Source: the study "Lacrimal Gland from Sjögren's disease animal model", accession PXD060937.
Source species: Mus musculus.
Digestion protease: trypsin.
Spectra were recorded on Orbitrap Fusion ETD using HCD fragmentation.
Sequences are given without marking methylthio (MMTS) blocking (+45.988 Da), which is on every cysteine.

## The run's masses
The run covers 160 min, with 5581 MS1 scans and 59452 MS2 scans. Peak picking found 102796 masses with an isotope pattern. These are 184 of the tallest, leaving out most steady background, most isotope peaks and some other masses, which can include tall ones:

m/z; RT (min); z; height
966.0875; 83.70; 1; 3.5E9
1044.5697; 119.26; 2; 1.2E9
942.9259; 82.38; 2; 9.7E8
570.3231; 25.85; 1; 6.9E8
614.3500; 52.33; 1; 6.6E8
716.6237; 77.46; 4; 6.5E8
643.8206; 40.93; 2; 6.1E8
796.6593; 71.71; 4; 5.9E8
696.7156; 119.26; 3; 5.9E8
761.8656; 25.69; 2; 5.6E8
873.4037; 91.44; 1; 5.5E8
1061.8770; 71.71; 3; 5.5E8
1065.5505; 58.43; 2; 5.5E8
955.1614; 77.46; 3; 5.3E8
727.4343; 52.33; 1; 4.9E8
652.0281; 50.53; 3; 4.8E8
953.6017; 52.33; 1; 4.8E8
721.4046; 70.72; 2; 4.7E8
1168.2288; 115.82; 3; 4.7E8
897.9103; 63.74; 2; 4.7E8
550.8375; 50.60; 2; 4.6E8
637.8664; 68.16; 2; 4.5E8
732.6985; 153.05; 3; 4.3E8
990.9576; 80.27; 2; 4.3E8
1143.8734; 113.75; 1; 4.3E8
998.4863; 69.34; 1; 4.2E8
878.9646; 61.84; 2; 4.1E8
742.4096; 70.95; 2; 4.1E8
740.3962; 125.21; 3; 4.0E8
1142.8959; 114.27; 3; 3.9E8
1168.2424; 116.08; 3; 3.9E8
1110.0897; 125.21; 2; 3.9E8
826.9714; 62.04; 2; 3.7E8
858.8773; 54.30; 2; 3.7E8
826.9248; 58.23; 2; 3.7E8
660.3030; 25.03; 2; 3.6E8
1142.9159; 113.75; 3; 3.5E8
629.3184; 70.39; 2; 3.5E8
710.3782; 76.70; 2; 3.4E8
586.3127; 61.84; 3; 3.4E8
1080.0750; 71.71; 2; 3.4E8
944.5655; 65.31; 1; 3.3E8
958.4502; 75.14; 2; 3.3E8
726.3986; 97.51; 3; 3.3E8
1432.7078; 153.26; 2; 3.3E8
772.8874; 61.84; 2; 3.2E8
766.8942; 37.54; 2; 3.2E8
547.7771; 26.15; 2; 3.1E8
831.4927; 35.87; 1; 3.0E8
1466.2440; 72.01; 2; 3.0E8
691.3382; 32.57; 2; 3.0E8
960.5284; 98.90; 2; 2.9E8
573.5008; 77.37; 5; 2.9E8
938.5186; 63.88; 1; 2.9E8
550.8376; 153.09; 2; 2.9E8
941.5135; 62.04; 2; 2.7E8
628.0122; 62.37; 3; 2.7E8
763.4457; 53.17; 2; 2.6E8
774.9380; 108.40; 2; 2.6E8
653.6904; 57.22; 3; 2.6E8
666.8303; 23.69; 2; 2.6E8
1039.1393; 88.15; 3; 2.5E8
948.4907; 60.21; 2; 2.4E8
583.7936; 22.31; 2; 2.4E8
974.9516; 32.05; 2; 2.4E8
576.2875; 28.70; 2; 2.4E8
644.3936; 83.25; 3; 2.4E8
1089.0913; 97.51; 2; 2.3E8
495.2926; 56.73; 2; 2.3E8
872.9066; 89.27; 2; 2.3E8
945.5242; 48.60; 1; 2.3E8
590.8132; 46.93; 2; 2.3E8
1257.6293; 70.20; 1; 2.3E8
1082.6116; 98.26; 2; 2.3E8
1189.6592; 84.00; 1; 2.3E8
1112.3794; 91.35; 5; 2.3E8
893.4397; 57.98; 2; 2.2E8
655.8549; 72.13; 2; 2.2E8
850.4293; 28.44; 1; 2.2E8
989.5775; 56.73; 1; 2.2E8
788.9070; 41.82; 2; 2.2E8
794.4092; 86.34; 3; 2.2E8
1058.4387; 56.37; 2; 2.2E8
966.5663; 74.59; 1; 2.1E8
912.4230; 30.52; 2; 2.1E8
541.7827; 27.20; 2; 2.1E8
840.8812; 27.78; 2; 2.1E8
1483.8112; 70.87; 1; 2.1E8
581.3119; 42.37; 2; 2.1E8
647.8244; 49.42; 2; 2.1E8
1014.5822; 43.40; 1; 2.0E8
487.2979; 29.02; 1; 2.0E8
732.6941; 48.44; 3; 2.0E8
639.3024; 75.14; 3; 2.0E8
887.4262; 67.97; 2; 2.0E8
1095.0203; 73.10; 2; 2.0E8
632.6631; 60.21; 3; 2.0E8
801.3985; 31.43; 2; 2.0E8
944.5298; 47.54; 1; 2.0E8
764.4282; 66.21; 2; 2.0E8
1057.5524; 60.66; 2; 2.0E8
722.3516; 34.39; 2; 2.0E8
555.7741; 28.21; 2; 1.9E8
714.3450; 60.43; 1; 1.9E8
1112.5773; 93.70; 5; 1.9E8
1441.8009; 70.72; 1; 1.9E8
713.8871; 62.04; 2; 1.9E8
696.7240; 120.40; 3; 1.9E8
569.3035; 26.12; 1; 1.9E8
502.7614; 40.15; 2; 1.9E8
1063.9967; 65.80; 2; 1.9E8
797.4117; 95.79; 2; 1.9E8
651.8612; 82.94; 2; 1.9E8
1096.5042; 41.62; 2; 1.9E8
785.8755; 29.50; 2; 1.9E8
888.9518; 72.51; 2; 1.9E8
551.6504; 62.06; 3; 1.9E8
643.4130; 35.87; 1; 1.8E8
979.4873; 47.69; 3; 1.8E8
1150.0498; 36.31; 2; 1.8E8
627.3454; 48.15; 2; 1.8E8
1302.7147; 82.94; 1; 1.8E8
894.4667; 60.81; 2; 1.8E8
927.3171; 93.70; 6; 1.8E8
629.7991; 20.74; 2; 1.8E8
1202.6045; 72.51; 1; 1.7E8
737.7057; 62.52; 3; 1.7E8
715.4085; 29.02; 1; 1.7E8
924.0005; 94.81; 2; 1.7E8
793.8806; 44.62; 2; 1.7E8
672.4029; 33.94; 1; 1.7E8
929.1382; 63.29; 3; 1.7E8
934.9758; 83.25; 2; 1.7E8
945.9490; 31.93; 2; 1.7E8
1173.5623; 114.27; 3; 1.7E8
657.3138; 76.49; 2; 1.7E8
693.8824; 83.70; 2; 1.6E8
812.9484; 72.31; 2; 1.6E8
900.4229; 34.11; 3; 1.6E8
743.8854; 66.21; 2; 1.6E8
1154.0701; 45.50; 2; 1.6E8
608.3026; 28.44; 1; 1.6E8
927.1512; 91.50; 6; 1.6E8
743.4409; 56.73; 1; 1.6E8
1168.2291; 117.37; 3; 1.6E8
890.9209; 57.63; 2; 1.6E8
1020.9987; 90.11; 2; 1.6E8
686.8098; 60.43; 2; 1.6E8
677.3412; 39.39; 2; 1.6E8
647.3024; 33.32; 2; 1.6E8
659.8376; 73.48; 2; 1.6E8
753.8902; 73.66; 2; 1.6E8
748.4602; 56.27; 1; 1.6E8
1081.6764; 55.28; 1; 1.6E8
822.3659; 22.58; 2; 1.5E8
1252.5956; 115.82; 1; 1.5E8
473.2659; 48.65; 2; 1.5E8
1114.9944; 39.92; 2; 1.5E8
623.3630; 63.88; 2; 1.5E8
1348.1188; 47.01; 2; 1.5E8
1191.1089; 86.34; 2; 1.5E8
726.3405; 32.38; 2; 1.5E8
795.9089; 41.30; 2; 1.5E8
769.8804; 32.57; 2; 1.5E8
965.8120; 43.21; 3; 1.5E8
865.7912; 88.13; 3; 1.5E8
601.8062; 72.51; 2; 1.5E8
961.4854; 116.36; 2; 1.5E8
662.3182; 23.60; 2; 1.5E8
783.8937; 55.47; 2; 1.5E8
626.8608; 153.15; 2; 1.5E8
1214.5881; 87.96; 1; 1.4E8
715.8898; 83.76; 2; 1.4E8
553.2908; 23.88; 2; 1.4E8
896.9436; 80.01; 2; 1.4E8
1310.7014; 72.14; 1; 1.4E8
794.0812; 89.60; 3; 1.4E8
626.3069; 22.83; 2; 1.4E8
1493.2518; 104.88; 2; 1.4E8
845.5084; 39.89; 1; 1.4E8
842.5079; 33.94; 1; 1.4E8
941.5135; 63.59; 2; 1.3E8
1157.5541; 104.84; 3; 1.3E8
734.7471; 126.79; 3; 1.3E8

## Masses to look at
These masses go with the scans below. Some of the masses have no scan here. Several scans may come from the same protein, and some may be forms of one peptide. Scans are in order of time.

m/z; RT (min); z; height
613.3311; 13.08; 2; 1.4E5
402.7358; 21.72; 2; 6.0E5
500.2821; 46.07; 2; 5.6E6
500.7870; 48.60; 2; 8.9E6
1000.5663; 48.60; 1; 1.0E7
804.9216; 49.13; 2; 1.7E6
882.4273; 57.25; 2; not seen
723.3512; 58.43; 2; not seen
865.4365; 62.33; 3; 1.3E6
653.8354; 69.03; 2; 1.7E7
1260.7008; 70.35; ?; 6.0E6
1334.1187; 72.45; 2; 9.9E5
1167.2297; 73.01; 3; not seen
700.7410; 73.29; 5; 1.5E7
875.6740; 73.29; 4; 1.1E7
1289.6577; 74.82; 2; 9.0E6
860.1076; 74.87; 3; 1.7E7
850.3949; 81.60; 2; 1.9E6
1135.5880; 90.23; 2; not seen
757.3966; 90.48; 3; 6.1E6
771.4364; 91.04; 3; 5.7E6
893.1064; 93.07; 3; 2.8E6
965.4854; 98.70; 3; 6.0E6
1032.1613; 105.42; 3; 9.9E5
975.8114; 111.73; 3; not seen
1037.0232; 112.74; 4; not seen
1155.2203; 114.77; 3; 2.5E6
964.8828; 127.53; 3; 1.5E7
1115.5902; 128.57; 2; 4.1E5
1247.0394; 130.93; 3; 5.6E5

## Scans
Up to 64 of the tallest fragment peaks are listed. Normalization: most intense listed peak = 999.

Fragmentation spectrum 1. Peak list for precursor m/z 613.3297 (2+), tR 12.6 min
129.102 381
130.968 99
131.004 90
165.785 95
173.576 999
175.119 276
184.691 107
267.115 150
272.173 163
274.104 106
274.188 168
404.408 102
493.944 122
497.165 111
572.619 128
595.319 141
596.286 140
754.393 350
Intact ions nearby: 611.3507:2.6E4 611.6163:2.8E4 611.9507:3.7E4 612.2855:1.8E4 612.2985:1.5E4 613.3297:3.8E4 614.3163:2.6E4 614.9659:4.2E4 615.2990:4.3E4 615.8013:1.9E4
Annotated peaks: no assignments
Proposed peptide: unknown

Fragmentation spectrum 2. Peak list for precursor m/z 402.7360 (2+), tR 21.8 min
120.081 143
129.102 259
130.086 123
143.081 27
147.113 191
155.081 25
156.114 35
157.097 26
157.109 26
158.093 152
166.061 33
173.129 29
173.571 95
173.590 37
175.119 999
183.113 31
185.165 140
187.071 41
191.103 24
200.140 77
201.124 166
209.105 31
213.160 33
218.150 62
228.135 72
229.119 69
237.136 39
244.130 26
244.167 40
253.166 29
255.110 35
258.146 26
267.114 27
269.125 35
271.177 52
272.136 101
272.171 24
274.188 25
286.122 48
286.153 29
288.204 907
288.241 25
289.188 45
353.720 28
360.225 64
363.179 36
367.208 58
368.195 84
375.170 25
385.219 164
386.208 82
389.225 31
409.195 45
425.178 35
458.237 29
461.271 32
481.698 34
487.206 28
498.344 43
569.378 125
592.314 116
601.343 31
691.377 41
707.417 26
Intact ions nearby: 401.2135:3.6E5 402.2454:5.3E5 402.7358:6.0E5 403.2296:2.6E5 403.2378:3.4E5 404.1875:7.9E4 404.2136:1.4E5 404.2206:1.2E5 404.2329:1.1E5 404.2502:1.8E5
Annotated peaks: y1 +K 147.11, y2 +A 218.15, y3 +A 289.19, y4 +A 360.23, y5 +T 461.27, y6 +M 592.31, y7 +V 691.38, b2 +IV 213.16, y1-H2O 129.10, y1-NH3 130.09, y2-H2O 200.14, y2-NH3 201.12, y3-H2O 271.18, a2 185.17
Proposed peptide: IVMTAAAK
ID confidence: very high, 99%
From: Aldehyde dehydrogenase family 3 member B2 (Aldh3b2, E9Q3E1) (or a close relative)

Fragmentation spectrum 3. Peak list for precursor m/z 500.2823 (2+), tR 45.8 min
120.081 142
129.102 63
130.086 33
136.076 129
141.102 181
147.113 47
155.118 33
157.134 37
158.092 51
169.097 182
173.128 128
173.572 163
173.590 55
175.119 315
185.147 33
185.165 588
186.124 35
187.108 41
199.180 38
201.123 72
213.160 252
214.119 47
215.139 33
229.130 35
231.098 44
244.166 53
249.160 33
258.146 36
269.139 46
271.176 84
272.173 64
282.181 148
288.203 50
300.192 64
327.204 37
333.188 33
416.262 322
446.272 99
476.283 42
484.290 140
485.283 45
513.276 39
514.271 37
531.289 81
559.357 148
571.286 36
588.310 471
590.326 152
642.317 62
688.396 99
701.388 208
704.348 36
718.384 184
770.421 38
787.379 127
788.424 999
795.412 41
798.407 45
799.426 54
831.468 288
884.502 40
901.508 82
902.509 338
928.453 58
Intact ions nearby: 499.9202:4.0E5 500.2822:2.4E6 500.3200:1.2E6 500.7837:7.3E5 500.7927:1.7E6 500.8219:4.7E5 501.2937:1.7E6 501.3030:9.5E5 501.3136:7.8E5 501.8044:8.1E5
Annotated peaks: y1 +R 175.12, y4 +SIT 476.28, y5 +N 590.33, y6 +Q 718.38, y7 +L 831.47, y8 +A 902.51, b2 +PA 169.10, b3 +L 282.18, y1-NH3 158.09, y8-H2O 884.50, a2 141.10
Proposed peptide: PALQNSITR
ID confidence: high, 95%
From: Aldehyde dehydrogenase family 3 member B2 (Aldh3b2, E9Q3E1)

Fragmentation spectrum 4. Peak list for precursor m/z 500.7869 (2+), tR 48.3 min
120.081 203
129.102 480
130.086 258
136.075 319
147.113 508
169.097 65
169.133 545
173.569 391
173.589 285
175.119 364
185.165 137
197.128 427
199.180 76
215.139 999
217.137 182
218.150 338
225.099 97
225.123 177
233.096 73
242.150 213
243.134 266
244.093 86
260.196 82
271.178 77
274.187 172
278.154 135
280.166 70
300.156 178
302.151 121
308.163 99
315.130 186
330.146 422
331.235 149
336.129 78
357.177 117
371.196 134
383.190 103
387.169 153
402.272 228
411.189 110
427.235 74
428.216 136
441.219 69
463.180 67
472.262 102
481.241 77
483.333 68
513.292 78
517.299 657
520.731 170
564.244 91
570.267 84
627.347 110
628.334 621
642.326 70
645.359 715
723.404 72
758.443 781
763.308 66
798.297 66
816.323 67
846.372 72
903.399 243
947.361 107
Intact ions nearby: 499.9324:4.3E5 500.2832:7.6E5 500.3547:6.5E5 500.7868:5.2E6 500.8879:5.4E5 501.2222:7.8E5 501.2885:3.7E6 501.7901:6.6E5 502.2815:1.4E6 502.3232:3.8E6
Annotated peaks: y1 +K 147.11, y2 +A 218.15, y3 +L 331.24, y4 +A 402.27, y5 +D 517.30, y6 +Q 645.36, y7 +L 758.44, b2 +EL 243.13, y1-H2O 129.10, y1-NH3 130.09, y6-H2O 627.35, y6-NH3 628.33, b2-H2O 225.12, a2 215.14, int LQ 242.15, int QD 244.09, int DAL 300.16, int QDA 315.13, int LQD 357.18, int DALA 371.20, int LQDA 428.22
Proposed peptide: ELLQDALAK
ID confidence: very high, 99%
From: Aldehyde dehydrogenase family 3 member B2 (Aldh3b2, E9Q3E1)

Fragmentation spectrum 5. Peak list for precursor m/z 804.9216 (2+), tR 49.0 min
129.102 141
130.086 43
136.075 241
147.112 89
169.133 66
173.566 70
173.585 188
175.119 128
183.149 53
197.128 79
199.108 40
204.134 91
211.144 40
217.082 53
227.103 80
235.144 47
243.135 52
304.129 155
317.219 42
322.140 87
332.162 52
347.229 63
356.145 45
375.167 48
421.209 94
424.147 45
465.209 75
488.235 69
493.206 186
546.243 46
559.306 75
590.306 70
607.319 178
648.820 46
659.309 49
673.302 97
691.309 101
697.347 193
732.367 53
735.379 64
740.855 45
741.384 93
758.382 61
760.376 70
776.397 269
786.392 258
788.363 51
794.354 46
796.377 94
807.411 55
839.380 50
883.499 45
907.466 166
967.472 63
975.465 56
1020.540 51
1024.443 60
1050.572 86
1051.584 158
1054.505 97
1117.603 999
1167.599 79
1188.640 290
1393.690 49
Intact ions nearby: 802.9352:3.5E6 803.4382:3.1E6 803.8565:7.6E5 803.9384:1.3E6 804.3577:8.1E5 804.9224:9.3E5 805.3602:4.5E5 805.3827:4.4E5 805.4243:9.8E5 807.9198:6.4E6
Annotated peaks: y1 +R 175.12, y5 607.32, y6 +Q 735.38, y8 +TA 907.47, y9 +L 1020.54, y10 +P 1117.60, y10^2 559.31, y11 +A 1188.64, b3 +ASY 322.14, b4 +V 421.21, b3-H2O 304.13, immonium Y 136.08
Proposed peptide: ASYVAPLTAQPATYR
ID confidence: very high, 99%
From: RNA-binding protein 14 (Rbm14, Q8C2Q3)

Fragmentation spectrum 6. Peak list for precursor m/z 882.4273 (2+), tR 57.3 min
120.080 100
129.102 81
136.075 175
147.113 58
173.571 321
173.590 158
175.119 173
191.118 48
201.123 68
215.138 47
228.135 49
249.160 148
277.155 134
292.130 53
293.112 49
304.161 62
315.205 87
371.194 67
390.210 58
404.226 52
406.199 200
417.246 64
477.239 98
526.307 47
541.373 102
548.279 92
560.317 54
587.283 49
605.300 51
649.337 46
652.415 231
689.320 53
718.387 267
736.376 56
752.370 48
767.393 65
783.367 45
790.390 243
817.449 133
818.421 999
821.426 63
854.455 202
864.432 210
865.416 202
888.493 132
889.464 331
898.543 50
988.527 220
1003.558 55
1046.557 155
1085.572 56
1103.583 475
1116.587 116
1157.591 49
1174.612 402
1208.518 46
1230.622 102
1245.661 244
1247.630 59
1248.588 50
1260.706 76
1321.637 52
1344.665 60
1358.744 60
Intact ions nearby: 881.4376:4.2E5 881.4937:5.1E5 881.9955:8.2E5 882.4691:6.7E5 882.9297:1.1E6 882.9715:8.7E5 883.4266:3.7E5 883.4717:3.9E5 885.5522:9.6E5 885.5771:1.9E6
Annotated peaks: y1 +R 175.12, y2 +E 304.16, y3 +L 417.25, y4 +M 548.28, y6 +NQ 790.39, y7 +V 889.46, y8 +V 988.53, y9 +Q 1116.59, y10 +N 1230.62, y11 +N 1344.67, a2 191.12, immonium F 120.08
Proposed peptide: AFSNNNQVVNQMLER
ID confidence: very high, 99%
From: Aldehyde dehydrogenase family 3 member B2 (Aldh3b2, E9Q3E1)

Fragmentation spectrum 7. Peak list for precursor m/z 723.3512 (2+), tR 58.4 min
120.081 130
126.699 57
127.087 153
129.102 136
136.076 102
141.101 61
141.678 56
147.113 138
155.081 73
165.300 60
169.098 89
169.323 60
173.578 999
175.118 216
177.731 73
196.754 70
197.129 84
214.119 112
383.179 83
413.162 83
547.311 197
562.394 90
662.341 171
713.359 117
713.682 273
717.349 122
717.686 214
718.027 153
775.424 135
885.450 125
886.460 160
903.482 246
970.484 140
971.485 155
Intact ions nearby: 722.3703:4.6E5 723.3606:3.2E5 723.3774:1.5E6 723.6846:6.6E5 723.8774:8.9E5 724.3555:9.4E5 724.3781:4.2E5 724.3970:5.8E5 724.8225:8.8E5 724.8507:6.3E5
Annotated peaks: no assignments
Proposed peptide: not identified

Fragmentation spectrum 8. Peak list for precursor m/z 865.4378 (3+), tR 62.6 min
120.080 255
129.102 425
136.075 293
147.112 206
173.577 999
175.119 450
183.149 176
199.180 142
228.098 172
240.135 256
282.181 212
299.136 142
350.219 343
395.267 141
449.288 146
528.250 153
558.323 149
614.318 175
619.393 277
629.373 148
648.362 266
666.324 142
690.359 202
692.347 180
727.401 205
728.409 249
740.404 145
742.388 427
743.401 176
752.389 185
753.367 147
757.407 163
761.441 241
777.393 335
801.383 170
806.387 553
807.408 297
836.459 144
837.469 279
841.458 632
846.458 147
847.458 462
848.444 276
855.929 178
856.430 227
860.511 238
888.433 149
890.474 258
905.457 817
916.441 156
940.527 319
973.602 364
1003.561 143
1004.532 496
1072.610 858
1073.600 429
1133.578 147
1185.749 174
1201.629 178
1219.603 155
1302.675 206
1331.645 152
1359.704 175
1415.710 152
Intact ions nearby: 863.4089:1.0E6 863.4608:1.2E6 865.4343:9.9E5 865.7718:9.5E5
Annotated peaks: y1 +R 175.12, y5 692.35, y6 +N 806.39, y7 +V 905.46, y8 +V 1004.53, y6-CH4SO 742.39, y7-CH4SO 841.46, y7-NH3 888.43, y8-CH4SO 940.53, b2-H2O 240.14, b12-NH3 1331.65, b12-NH3^2 666.32, int PLA 282.18, int PLAL 395.27, int PLALYA 629.37, immonium F 120.08, immonium Y 136.08
Proposed peptide: EKPLALYAFSNNNQVVNQM[Oxidation]LER
ID confidence: low, 60%
From: Aldehyde dehydrogenase family 3 member B2 (Aldh3b2, E9Q3E1), if the peptide is right
Looks chimeric with: LLGNM[Oxidation]IVIVLGHHLGK (2+), giving y1 147.11, y6 648.36, y8 860.51, y9 973.60, y11 1185.75

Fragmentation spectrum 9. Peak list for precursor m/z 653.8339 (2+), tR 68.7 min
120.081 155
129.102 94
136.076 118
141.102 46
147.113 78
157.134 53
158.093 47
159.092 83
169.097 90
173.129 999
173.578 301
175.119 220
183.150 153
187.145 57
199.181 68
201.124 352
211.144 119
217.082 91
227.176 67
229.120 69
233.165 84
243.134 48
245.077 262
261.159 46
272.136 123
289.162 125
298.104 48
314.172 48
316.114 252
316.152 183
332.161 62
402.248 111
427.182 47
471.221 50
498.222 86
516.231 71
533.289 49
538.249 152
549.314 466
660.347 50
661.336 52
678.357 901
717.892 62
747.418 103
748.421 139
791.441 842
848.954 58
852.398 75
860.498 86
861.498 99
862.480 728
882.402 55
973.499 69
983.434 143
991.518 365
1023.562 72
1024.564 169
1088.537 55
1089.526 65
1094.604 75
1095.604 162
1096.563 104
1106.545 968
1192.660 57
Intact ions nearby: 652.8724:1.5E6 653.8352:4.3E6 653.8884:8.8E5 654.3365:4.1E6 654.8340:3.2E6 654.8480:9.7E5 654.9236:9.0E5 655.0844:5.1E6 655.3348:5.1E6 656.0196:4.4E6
Annotated peaks: y1 +R 175.12, y2 +N 289.16, y3 +I 402.25, y4 +F 549.31, y5 +E 678.36, y6 +I 791.44, y7 +A 862.48, y8 +E 991.52, y9 +D 1106.55, b2 +SL 201.12, b3 +D 316.15, b5 +EA 516.23, y1-NH3 158.09, y2-NH3 272.14, y5-H2O 660.35, y5-NH3 661.34, y9-H2O 1088.54, y9-NH3 1089.53, b4-H2O 427.18, b5-H2O 498.22, a2 173.13, int DE-CO 217.08, int LD 229.12, int FI-CO 233.17, int IE 243.13, int DE 245.08, int FI 261.16, int DEA-H2O 298.10, int EAI 314.17, int DEA 316.11, immonium F 120.08
Proposed peptide: SLDEAIEFINR
ID confidence: very high, 99%
From: Aldehyde dehydrogenase family 3 member B2 (Aldh3b2, E9Q3E1)

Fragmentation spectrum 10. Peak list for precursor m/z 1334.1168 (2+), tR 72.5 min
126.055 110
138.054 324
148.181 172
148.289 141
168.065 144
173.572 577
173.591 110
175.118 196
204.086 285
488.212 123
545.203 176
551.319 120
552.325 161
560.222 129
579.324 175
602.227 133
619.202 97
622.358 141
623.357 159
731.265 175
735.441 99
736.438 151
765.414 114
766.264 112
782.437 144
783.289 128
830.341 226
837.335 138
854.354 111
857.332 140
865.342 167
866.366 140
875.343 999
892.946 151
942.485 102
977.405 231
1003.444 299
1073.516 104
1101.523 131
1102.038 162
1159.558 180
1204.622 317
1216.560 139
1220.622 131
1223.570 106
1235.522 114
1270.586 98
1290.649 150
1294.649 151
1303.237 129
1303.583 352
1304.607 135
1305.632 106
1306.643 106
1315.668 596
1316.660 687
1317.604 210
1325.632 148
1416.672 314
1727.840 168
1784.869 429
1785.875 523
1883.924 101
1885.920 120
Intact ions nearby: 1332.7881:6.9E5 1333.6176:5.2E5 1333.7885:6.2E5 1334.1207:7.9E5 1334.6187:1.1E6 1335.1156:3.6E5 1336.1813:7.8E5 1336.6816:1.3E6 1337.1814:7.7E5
Annotated peaks: y4 560.22, y7 +PSM 875.34, y8 +K 1003.44, y10 +NV 1216.56, y11 +S 1303.58, y12 +I 1416.67, y15 +PTI 1727.84, y16 +G 1784.87, y16^2 892.95, y17 +V 1883.92, y17^2 942.49, y20^2 +GNF 1101.52, y22^2 +EN[Deamidated] 1223.57, b7 783.29, y7-H2O 857.33, b6-NH3 619.20, b7-NH3 766.26, b8-NH3 865.34, y16+i 1785.88
Proposed peptide: GYEN[Deamidated]GNFVGPTIISNVKPSMTCYK picked at isotope +1
ID confidence: moderate, 70%
Alternatives: GYENGN[Deamidated]FVGPTIISNVKPSMTCYK picked at isotope +1 [very low, 20%]
From: Methylmalonate-semialdehyde/malonate-semialdehyde dehydrogenase [acylating], mitochondrial (Aldh6a1, Q9EQ20)

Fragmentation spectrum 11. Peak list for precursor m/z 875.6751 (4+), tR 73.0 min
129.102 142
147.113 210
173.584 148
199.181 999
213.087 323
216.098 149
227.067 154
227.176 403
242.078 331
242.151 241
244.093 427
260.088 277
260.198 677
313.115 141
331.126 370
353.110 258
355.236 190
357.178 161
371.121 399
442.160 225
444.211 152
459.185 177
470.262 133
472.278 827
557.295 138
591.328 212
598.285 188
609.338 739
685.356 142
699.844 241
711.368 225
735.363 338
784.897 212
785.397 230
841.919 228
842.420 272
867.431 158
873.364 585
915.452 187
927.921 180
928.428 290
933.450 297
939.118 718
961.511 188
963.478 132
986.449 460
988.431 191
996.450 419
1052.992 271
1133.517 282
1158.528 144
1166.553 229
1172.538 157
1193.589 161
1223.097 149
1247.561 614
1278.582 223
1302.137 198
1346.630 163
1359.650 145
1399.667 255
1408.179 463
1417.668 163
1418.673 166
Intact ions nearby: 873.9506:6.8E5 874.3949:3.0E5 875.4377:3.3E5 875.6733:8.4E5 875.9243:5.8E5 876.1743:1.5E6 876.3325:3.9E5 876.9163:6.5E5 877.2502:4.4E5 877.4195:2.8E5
Annotated peaks: y1 +K 147.11, y2 +I 260.20, y4 +PD 472.28, y5 +H 609.34, y7 +CD 873.36, y8 +I 986.45, y9 +F 1133.52, y10 +N 1247.56, y11 +V 1346.63, y12 +A 1417.67, y16^2 927.92, y17^2 +H 996.45, y18^2 +I 1052.99, y20^2 +NI 1166.55, y21^2 +L 1223.10, y23^2 +GT 1302.14, y24^2 +D 1359.65, y25^2 +P 1408.18, y25^3 939.12, b2 +LL 227.18, b3 +Q 355.24, b4 +D 470.26, b5 +S 557.30, b7 +GA 685.36, y1-H2O 129.10, y5-H2O 591.33, y12-H2O 1399.67, a2 199.18, int PD 213.09, int SGA 216.10, int DSG-H2O 242.08, int LQ 242.15, int QD 244.09, int DSG 260.09, int QDS-H2O 313.12, int QDS 331.13, int LQD 357.18, int LQDS 444.21, int PDGTLN 598.29, y16^2+i 928.43, y12+i 1418.67
Proposed peptide: LLQDSGAPDGTLNIIHGQHDAVNFICDHPDIK
ID confidence: very high, 99%
From: Methylmalonate-semialdehyde/malonate-semialdehyde dehydrogenase [acylating], mitochondrial (Aldh6a1, Q9EQ20)

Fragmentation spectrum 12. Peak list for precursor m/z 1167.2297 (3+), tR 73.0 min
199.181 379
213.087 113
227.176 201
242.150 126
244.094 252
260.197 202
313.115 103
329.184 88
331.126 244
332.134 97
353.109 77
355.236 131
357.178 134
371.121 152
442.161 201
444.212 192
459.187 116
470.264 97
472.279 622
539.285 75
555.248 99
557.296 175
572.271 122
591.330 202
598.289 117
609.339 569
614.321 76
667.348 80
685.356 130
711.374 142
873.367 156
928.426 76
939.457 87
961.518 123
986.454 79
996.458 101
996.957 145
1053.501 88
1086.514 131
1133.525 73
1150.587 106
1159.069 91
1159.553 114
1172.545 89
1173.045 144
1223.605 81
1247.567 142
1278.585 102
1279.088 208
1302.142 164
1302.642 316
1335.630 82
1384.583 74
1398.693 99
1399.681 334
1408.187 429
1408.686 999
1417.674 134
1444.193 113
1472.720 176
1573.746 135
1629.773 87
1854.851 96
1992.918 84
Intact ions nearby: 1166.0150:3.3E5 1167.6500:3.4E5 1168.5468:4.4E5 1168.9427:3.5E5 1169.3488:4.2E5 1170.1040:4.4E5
The same neutral mass as scan 11, in a different charge state and at about the same time. The peaks in common include that scan's y7, y8, y9, y10, y12, y17^2, y23^2 and y25^2.
Annotated peaks: y2 +IK 260.20, y4 +PD 472.28, y5 +H 609.34, y7 +CD 873.37, y8 +I 986.45, y9 +F 1133.53, y10 +N 1247.57, y12 +AV 1417.67, y16 1854.85, y17^2 +H 996.46, y23^2 1302.14, y25^2 +PD 1408.19, b2 +LL 227.18, b3 +Q 355.24, b4 +D 470.26, b5 +S 557.30, b6 +G 614.32, b7 +A 685.36, y5-H2O 591.33, y25-NH3^2 1399.68, b5-H2O 539.29, b7-H2O 667.35, b12-H2O 1150.59, a2 199.18, int PD 213.09, int LQ 242.15, int QD 244.09, int QDS-H2O 313.12, int TLN 329.18, int QDS 331.13, int LQD 357.18, int LQDS 444.21, int PDGTLN 598.29, y17^2+i 996.96, y23^2+i 1302.64, y25^2+i 1408.69
Proposed peptide: LLQDSGAPDGTLNIIHGQHDAVNFICDHPDIK
ID confidence: very high, 99%
From: Methylmalonate-semialdehyde/malonate-semialdehyde dehydrogenase [acylating], mitochondrial (Aldh6a1, Q9EQ20)

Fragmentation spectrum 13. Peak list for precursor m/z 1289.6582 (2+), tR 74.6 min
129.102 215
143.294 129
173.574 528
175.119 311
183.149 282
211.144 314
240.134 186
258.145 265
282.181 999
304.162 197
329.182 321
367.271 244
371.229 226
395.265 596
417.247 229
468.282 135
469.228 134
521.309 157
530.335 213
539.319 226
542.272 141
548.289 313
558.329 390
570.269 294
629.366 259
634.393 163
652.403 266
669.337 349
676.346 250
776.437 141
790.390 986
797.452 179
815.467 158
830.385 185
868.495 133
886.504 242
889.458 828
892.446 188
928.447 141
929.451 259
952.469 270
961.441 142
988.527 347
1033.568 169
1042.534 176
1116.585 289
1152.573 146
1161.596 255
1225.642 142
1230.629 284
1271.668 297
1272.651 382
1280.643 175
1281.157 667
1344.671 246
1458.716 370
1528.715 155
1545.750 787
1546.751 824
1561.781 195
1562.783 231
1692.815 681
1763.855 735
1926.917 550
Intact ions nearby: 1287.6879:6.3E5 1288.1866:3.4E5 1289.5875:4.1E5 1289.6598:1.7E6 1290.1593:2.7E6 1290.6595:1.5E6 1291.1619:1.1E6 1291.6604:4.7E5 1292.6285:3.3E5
Against scan 6, the neutral mass is about 814.46 Da heavier. Recurring here: that scan's y3, y4, y6, y7, y8, y9, y10 and y11.
Annotated peaks: y1 +R 175.12, y2 +E 304.16, y3 +L 417.25, y4 +M 548.29, y5 +Q 676.35, y6 +N 790.39, y7 +V 889.46, y8 +V 988.53, y9 +Q 1116.59, y10 +N 1230.63, y11 +N 1344.67, y12 +N 1458.72, y13 +S 1545.75, y14 +F 1692.82, y15 +A 1763.86, y16 +Y 1926.92, b2 +EK 258.15, b4 +PL 468.28, b5 +A 539.32, b6 +L 652.40, b7 +Y 815.47, b8 +A 886.50, b9 +F 1033.57, y13-NH3 1528.72, y20-NH3^2 1152.57, b2-H2O 240.13, b5-H2O 521.31, b6-H2O 634.39, b7-H2O 797.45, b8-H2O 868.50, precursor-NH3^2 1281.16, int PL-CO 183.15, int PL 211.14, int PLA 282.18, int PLAL 395.27, int PLALY 558.33, int PLALYA 629.37, y13+i 1546.75
Proposed peptide: EKPLALYAFSNNNQVVNQMLER
ID confidence: very high, 99%
From: Aldehyde dehydrogenase family 3 member B2 (Aldh3b2, E9Q3E1)

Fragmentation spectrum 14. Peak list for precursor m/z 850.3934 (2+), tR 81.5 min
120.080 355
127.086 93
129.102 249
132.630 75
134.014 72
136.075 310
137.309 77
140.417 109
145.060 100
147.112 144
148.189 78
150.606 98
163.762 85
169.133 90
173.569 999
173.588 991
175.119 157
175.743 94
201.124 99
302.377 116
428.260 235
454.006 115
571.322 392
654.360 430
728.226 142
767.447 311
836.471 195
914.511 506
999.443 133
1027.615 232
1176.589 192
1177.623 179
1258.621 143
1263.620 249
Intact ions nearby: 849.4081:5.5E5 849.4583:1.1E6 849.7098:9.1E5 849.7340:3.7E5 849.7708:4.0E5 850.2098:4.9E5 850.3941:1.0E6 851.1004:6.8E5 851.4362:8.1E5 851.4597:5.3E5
Annotated peaks: y1 +R 175.12, y4 +PVG 428.26, y6 +PE 654.36, y7 +L 767.45, y8 +F 914.51, y10 +CI 1176.59, y11 +S 1263.62, b2 +SG 145.06, immonium F 120.08, immonium Y 136.08
Proposed peptide: SGEYSCIFLPEPVGR
ID confidence: very high, 99%
From: Basigin (Bsg, P18572)

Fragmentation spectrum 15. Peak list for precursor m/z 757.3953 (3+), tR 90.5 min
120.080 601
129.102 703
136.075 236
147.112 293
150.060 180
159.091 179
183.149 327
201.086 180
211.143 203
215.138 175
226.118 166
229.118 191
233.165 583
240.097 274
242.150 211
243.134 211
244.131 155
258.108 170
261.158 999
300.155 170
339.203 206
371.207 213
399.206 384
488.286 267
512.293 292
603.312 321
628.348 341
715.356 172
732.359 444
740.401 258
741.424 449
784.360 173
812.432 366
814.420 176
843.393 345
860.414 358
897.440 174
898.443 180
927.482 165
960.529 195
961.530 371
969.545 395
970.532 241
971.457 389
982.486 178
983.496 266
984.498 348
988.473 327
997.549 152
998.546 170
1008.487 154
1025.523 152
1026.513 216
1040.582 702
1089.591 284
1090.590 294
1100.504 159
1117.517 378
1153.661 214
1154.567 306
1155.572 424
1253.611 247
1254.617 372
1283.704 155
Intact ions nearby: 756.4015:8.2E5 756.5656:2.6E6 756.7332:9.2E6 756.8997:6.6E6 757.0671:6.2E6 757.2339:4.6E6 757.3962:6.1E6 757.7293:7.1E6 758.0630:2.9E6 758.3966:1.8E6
Annotated peaks: y1 +K 147.11, y2 +N 261.16, y4 +NI 488.29, y5 +D 603.31, y6 +E 732.36, y7 +Q 860.41, y8 +Q 988.47, y9 +E 1117.52, b6 628.35, b7 +I 741.42, b9 +LD 969.55, b10 +A 1040.58, b11 +L 1153.66, y1-H2O 129.10, y2-NH3 244.13, y7-NH3 843.39, y8-NH3 971.46, y9-NH3 1100.50, y16-NH3^2 898.44, int LDA 300.16, int PMGI 399.21, int PMGII 512.29
Proposed peptide: KTPMGIILDALEQQEDNINK
ID confidence: very high, 99%
From: PRA1 family protein 3 (Arl6ip5, Q8R5J9)

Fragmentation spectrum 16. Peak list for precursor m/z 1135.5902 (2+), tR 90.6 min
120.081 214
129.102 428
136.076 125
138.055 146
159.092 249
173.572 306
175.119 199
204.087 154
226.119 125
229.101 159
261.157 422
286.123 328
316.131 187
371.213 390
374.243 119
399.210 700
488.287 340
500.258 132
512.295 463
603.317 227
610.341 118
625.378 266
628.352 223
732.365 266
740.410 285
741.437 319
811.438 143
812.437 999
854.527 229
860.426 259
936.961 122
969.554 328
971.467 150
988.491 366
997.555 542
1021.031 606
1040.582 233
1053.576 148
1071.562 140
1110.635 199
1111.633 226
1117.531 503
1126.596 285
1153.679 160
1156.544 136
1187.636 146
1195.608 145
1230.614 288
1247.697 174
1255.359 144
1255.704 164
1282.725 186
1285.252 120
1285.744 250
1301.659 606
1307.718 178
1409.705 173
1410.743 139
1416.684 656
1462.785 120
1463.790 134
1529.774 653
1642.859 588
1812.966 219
The same neutral mass as scan 15, in a different charge state and at about the same time. Recurring here: that scan's b11, y2, y4, y5, y6, y7, y8 and y9.
Annotated peaks: y2 +NK 261.16, y3 +I 374.24, y4 +N 488.29, y5 +D 603.32, y6 +E 732.37, y7 +Q 860.43, y8 +Q 988.49, y9 +E 1117.53, y10 +L 1230.61, y11 +A 1301.66, y12 +D 1416.68, y13 +L 1529.77, y14 +I 1642.86, y16 +GI 1812.97, y18^2 +PM 1021.03, y19^2 +T 1071.56, b6 628.35, b7 +I 741.44, b8 +L 854.53, b9 +D 969.55, b10 +A 1040.58, b11 +L 1153.68, b12 +E 1282.73, y1-H2O 129.10, y8-NH3 971.47, b6-H2O 610.34, b10-NH3^2 512.30, precursor-H2O^2 1126.60, int PM 229.10, int PMG 286.12, int PMGI 399.21, int PMGIIL 625.38
Proposed peptide: KTPMGIILDALEQQEDNINK
ID confidence: very high, 99%
From: PRA1 family protein 3 (Arl6ip5, Q8R5J9)

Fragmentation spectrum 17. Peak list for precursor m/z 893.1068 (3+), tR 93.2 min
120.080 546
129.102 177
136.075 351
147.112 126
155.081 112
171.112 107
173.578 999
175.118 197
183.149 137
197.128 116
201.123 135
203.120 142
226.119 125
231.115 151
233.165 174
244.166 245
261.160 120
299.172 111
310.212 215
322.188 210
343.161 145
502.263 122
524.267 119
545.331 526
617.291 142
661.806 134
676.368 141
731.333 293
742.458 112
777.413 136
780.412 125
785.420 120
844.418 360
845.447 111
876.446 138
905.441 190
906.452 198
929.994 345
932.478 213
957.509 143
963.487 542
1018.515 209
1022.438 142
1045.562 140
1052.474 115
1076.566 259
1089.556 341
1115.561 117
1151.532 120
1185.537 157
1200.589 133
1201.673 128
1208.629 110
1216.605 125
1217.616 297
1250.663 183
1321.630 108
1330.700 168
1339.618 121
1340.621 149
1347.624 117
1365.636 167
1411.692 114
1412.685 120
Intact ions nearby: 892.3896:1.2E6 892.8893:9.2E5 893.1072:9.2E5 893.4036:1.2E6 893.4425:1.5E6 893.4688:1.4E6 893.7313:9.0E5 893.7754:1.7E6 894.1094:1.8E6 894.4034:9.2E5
Annotated peaks: y1 +K 147.11, y5 545.33, y6 +M 676.37, y7 +T 777.41, y8 +E 906.45, y9 +G 963.49, y10 +L 1076.57, b2 +GL 171.11, b3 +Q 299.17, y1-H2O 129.10, b10-H2O 1052.47, b11-H2O 1151.53, b13-H2O 1339.62, b13-NH3 1340.62
Proposed peptide: GLQVVEHACSVTSLMLGETMPSITK
ID confidence: high, 90%
From: Methylmalonate-semialdehyde/malonate-semialdehyde dehydrogenase [acylating], mitochondrial (Aldh6a1, Q9EQ20)
Looks chimeric with: LGGDLLQALNEITESGR (2+), giving y1 175.12, b4 343.16, y9 1018.52, y10 1089.56, y11 1217.62, y12 1330.70

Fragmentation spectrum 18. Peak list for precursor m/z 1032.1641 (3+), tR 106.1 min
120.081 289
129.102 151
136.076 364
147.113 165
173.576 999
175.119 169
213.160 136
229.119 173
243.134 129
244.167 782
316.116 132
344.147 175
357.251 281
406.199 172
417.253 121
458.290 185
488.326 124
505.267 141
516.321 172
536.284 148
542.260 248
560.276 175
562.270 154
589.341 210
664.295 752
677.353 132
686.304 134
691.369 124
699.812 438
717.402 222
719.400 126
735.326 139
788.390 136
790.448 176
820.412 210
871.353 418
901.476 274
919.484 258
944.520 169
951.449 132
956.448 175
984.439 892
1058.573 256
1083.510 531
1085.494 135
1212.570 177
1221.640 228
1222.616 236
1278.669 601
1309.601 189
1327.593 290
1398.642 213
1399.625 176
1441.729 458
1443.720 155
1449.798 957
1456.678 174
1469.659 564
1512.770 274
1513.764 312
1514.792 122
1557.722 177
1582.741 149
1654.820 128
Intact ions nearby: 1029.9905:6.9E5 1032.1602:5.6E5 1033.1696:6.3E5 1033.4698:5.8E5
Annotated peaks: y1 +K 147.11, y2 +P 244.17, y3 +L 357.25, y5 +MT 589.34, y6 +Q 717.40, y8 +NI 944.52, y9 +N 1058.57, y10 +Y 1221.64, y11 +G 1278.67, y12 +Y 1441.73, y13 +A 1512.77, b5 536.28, b8 +ACD 871.35, b9 +I 984.44, b10 +V 1083.51, b10^2 542.26, b11 +E 1212.57, b12 +D 1327.59, b12^2 664.30, b13 +A 1398.64, b13^2 699.81, b14 +A 1469.66, b14^2 735.33, b15 +I 1582.74, y1-H2O 129.10, a9 956.45, int VI 213.16, int DI 229.12, int EDA 316.12, int VED 344.15, immonium Y 136.08, y13+i 1513.76
Proposed peptide: ADVIHACDIVEDAAIAYGYNNIQMTLPK
ID confidence: very high, 99%
From: Phenylalanine--tRNA ligase beta subunit (Farsb, Q9WUA2)

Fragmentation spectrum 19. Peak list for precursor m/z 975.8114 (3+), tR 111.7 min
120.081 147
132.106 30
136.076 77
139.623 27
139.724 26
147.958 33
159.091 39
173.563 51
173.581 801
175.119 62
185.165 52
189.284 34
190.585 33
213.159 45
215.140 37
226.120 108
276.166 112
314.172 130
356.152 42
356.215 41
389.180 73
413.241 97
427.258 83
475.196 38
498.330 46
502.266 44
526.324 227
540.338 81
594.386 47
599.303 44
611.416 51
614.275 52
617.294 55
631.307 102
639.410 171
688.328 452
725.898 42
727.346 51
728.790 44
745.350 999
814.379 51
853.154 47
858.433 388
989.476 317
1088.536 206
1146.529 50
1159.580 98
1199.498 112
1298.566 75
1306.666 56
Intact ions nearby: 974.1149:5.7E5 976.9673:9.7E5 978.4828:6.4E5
Annotated peaks: y1 +R 175.12, y2 +T 276.17, y5 +PEE 631.31, y6 +G 688.33, y7 +G 745.35, y8 +L 858.43, y9 +M 989.48, y10 +V 1088.54, y11 +A 1159.58, b2 +VL 213.16, b4 +AE 413.24, b5 +L 526.32, b6 +L 639.41, y5-NH3 614.28, y7-H2O 727.35, a2 185.17, a5 498.33, a6 611.42, int PQ 226.12, int LAE 314.17, int PQY 389.18, int LAEL 427.26, int LPQY 502.27, int PQYLD 617.29, immonium F 120.08, immonium Y 136.08
Proposed peptide: VLAELLPQYLDQSCFAVMLGGPEETR
ID confidence: very high, 99%
From: Aldehyde dehydrogenase family 3 member B2 (Aldh3b2, E9Q3E1)

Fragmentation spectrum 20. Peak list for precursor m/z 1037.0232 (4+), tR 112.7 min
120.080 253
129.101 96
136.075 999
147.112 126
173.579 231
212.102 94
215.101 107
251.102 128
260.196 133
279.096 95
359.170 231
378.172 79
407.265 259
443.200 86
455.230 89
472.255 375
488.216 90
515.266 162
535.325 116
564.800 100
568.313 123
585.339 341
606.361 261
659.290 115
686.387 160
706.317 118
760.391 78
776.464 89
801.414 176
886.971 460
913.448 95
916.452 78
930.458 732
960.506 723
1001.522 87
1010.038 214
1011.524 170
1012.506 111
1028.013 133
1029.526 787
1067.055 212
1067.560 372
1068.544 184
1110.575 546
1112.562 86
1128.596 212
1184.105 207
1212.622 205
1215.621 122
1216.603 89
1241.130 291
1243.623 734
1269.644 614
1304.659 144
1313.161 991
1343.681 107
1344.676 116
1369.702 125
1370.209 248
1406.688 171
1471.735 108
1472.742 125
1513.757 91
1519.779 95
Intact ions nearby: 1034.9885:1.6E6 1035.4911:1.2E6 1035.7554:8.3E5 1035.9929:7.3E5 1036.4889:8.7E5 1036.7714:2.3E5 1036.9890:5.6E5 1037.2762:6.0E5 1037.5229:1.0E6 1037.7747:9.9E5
Annotated peaks: no assignments
Proposed peptide: none found
A peptide near this m/z would explain some peaks: NPFLITDEVVDYISGGGFSNVFPRPPYQEEAVAQFLK (4+), giving y1 147.11, b2 212.10, y2 260.20, b3 359.17, y3 407.27, b4 472.26, y4 535.33, b5 585.34, y5 606.36, b6 686.39, y7 776.46, b7 801.41, b8 930.46, b9 1029.53, b10 1128.60, b11 1243.62, b12 1406.69, y13 1519.78

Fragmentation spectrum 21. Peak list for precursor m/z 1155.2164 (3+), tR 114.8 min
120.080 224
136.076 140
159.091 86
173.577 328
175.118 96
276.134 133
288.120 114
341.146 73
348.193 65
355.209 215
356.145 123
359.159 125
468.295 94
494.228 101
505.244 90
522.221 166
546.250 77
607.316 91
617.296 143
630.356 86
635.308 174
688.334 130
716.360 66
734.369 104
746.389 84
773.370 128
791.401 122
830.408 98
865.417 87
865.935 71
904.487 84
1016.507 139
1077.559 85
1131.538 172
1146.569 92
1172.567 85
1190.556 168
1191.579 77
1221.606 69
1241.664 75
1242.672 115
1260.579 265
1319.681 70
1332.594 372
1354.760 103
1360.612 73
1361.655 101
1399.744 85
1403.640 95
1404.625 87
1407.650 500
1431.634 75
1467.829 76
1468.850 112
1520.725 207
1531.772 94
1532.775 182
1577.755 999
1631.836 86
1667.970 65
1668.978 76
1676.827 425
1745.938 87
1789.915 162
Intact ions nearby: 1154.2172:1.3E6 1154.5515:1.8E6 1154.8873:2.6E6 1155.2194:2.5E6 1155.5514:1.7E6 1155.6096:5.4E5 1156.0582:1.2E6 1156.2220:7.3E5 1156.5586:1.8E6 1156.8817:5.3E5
Annotated peaks: y12 1332.59, y13 +A 1403.64, b6 630.36, b12 1190.56, b12-H2O 1172.57, immonium F 120.08, immonium Y 136.08
Proposed peptide: IFVGNVDGADTTPEELAALFAPYGTVMSCAVMK
ID confidence: low, 60%
From: RNA-binding protein 14 (Rbm14, Q8C2Q3), if the peptide is right

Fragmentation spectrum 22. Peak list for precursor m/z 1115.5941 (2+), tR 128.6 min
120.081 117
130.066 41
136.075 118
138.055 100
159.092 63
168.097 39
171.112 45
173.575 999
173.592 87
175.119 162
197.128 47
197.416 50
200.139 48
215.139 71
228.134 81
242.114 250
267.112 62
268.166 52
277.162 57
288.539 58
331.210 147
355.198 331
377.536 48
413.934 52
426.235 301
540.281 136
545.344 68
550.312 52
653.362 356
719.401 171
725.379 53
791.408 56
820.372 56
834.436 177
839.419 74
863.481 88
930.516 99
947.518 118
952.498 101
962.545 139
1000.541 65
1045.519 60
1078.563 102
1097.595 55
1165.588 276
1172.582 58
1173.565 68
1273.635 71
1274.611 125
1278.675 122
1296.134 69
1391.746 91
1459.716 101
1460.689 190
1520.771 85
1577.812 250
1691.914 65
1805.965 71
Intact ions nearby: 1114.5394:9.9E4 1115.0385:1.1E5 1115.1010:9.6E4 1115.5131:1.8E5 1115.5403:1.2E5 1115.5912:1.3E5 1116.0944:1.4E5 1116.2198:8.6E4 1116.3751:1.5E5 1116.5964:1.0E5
Annotated peaks: y1 +R 175.12, y3 +GV 331.21, y5 +TL 545.34, y7 +SS 719.40, y8 +D 834.44, y9 +L 947.52, y10 +M 1078.56, y11 +S 1165.59, y12 +L 1278.68, y13 +L 1391.75, y14 +E 1520.77, y15 +G 1577.81, b2 +[Acetyl]-AQ 242.11, b3 +L 355.20, b4 +A 426.24, b5 +N 540.28, b6 +I 653.36, b8 +GE 839.42, b9 +L 952.50, int IG 171.11, int TL-H2O 197.13, int NI-CO 200.14, int TL 215.14, int NI 228.13
Proposed peptide: [Acetyl]-AQLANIGELLSMLDSSTLGVR
ID confidence: very high, 99%
From: Hamartin (Tsc1, Q9EP53)

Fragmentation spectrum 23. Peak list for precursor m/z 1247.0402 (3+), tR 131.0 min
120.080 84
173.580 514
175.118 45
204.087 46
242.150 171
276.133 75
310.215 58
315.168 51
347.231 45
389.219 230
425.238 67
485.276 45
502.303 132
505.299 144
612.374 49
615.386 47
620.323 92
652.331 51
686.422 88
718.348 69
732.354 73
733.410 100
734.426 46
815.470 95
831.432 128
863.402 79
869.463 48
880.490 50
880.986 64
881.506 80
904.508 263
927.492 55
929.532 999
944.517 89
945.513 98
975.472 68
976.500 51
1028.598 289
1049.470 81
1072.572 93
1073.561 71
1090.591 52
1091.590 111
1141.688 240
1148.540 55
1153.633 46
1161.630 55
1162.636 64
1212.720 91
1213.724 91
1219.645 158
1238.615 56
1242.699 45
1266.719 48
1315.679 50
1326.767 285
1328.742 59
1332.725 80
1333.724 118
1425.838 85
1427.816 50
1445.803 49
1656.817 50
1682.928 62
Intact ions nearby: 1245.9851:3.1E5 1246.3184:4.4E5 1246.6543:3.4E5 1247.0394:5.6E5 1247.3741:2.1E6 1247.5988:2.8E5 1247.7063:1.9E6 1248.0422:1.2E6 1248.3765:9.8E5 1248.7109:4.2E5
Annotated peaks: y3 +SIK 347.23, y5 +SA 505.30, y6 +D 620.32, y7 +L 733.41, y9 +PV 929.53, y10 +V 1028.60, y11 +L 1141.69, y12 +A 1212.72, y13 +N 1326.77, y14 +V 1425.84, y16 +EQ 1682.93, b2 +LQ 242.15, b3 +F 389.22, b4 +I 502.30, b5 +L 615.39, b6 +A 686.42, b7 +E 815.47, b8 +E 944.52, b9 +Q 1072.57, b10 +F 1219.65, b11 +I 1332.73, b12 +L 1445.80, b4-NH3 485.28, b8-NH3 927.49, b11-NH3 1315.68, b12-H2O 1427.82, int QF 276.13, int LVP 310.22, int SQV 315.17, int PVLD 425.24, immonium F 120.08, b8+i 945.51, y12+i 1213.72, b11+i 1333.72
Proposed peptide: LQFILAEEQFILSQVALLEQVNALVPVLDSASIK
ID confidence: very high, 99%
From: Dynactin subunit 3 (Dctn3, Q9Z0Y1)

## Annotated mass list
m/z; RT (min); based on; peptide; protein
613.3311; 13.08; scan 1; unknown; -
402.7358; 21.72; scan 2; IVMTAAAK; Aldh3b2 (or a close relative)
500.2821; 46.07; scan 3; PALQNSITR; Aldh3b2
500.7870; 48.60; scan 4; ELLQDALAK; Aldh3b2
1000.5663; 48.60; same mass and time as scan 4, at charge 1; ELLQDALAK; Aldh3b2
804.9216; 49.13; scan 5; ASYVAPLTAQPATYR; Rbm14
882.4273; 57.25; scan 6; AFSNNNQVVNQMLER; Aldh3b2
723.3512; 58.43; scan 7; unknown; -
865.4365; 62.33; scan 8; EKPLALYAFSNNNQVVNQM[Oxidation]LER (uncertain); Aldh3b2, if the peptide is right
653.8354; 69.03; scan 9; SLDEAIEFINR; Aldh3b2
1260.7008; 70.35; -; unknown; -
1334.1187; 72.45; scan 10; GYEN[Deamidated]GNFVGPTIISNVKPSMTCYK picked at isotope +1 (uncertain); Aldh6a1
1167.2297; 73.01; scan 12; LLQDSGAPDGTLNIIHGQHDAVNFICDHPDIK; Aldh6a1
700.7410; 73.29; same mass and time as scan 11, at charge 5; LLQDSGAPDGTLNIIHGQHDAVNFICDHPDIK; Aldh6a1
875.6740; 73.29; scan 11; LLQDSGAPDGTLNIIHGQHDAVNFICDHPDIK; Aldh6a1
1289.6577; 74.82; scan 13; EKPLALYAFSNNNQVVNQMLER; Aldh3b2
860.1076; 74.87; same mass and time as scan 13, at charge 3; EKPLALYAFSNNNQVVNQMLER; Aldh3b2
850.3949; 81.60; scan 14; SGEYSCIFLPEPVGR; Bsg
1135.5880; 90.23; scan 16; KTPMGIILDALEQQEDNINK; Arl6ip5
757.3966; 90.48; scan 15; KTPMGIILDALEQQEDNINK; Arl6ip5
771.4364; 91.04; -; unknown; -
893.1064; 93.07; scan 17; GLQVVEHACSVTSLMLGETMPSITK; Aldh6a1
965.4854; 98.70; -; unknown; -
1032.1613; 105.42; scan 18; ADVIHACDIVEDAAIAYGYNNIQMTLPK; Farsb
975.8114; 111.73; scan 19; VLAELLPQYLDQSCFAVMLGGPEETR; Aldh3b2
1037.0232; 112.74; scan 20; unknown; -
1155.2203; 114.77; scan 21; IFVGNVDGADTTPEELAALFAPYGTVMSCAVMK (uncertain); Rbm14, if the peptide is right
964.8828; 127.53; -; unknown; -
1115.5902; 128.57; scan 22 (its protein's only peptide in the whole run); [Acetyl]-AQLANIGELLSMLDSSTLGVR; Tsc1 (rests on one peptide)
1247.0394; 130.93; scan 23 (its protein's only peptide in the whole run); LQFILAEEQFILSQVALLEQVNALVPVLDSASIK; Dctn3 (rests on one peptide)

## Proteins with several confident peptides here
- Scans 2, 3, 4, 6, 9, 13 and 19: 7 peptides of Aldehyde dehydrogenase family 3 member B2 (Aldh3b2, E9Q3E1). These scans cover residues 55-63, 162-187, 208-215, 275-283, 360-370 and 372-393 of its 479 residues. 1 of the peptides could also come from a close relative. Scan 8 may belong here too.
- Scans 10, 11, 12 and 17: 3 peptides of Methylmalonate-semialdehyde/malonate-semialdehyde dehydrogenase [acylating], mitochondrial (Aldh6a1, Q9EQ20). These scans cover residues 141-165, 224-255 and 392-415 of its 535 residues.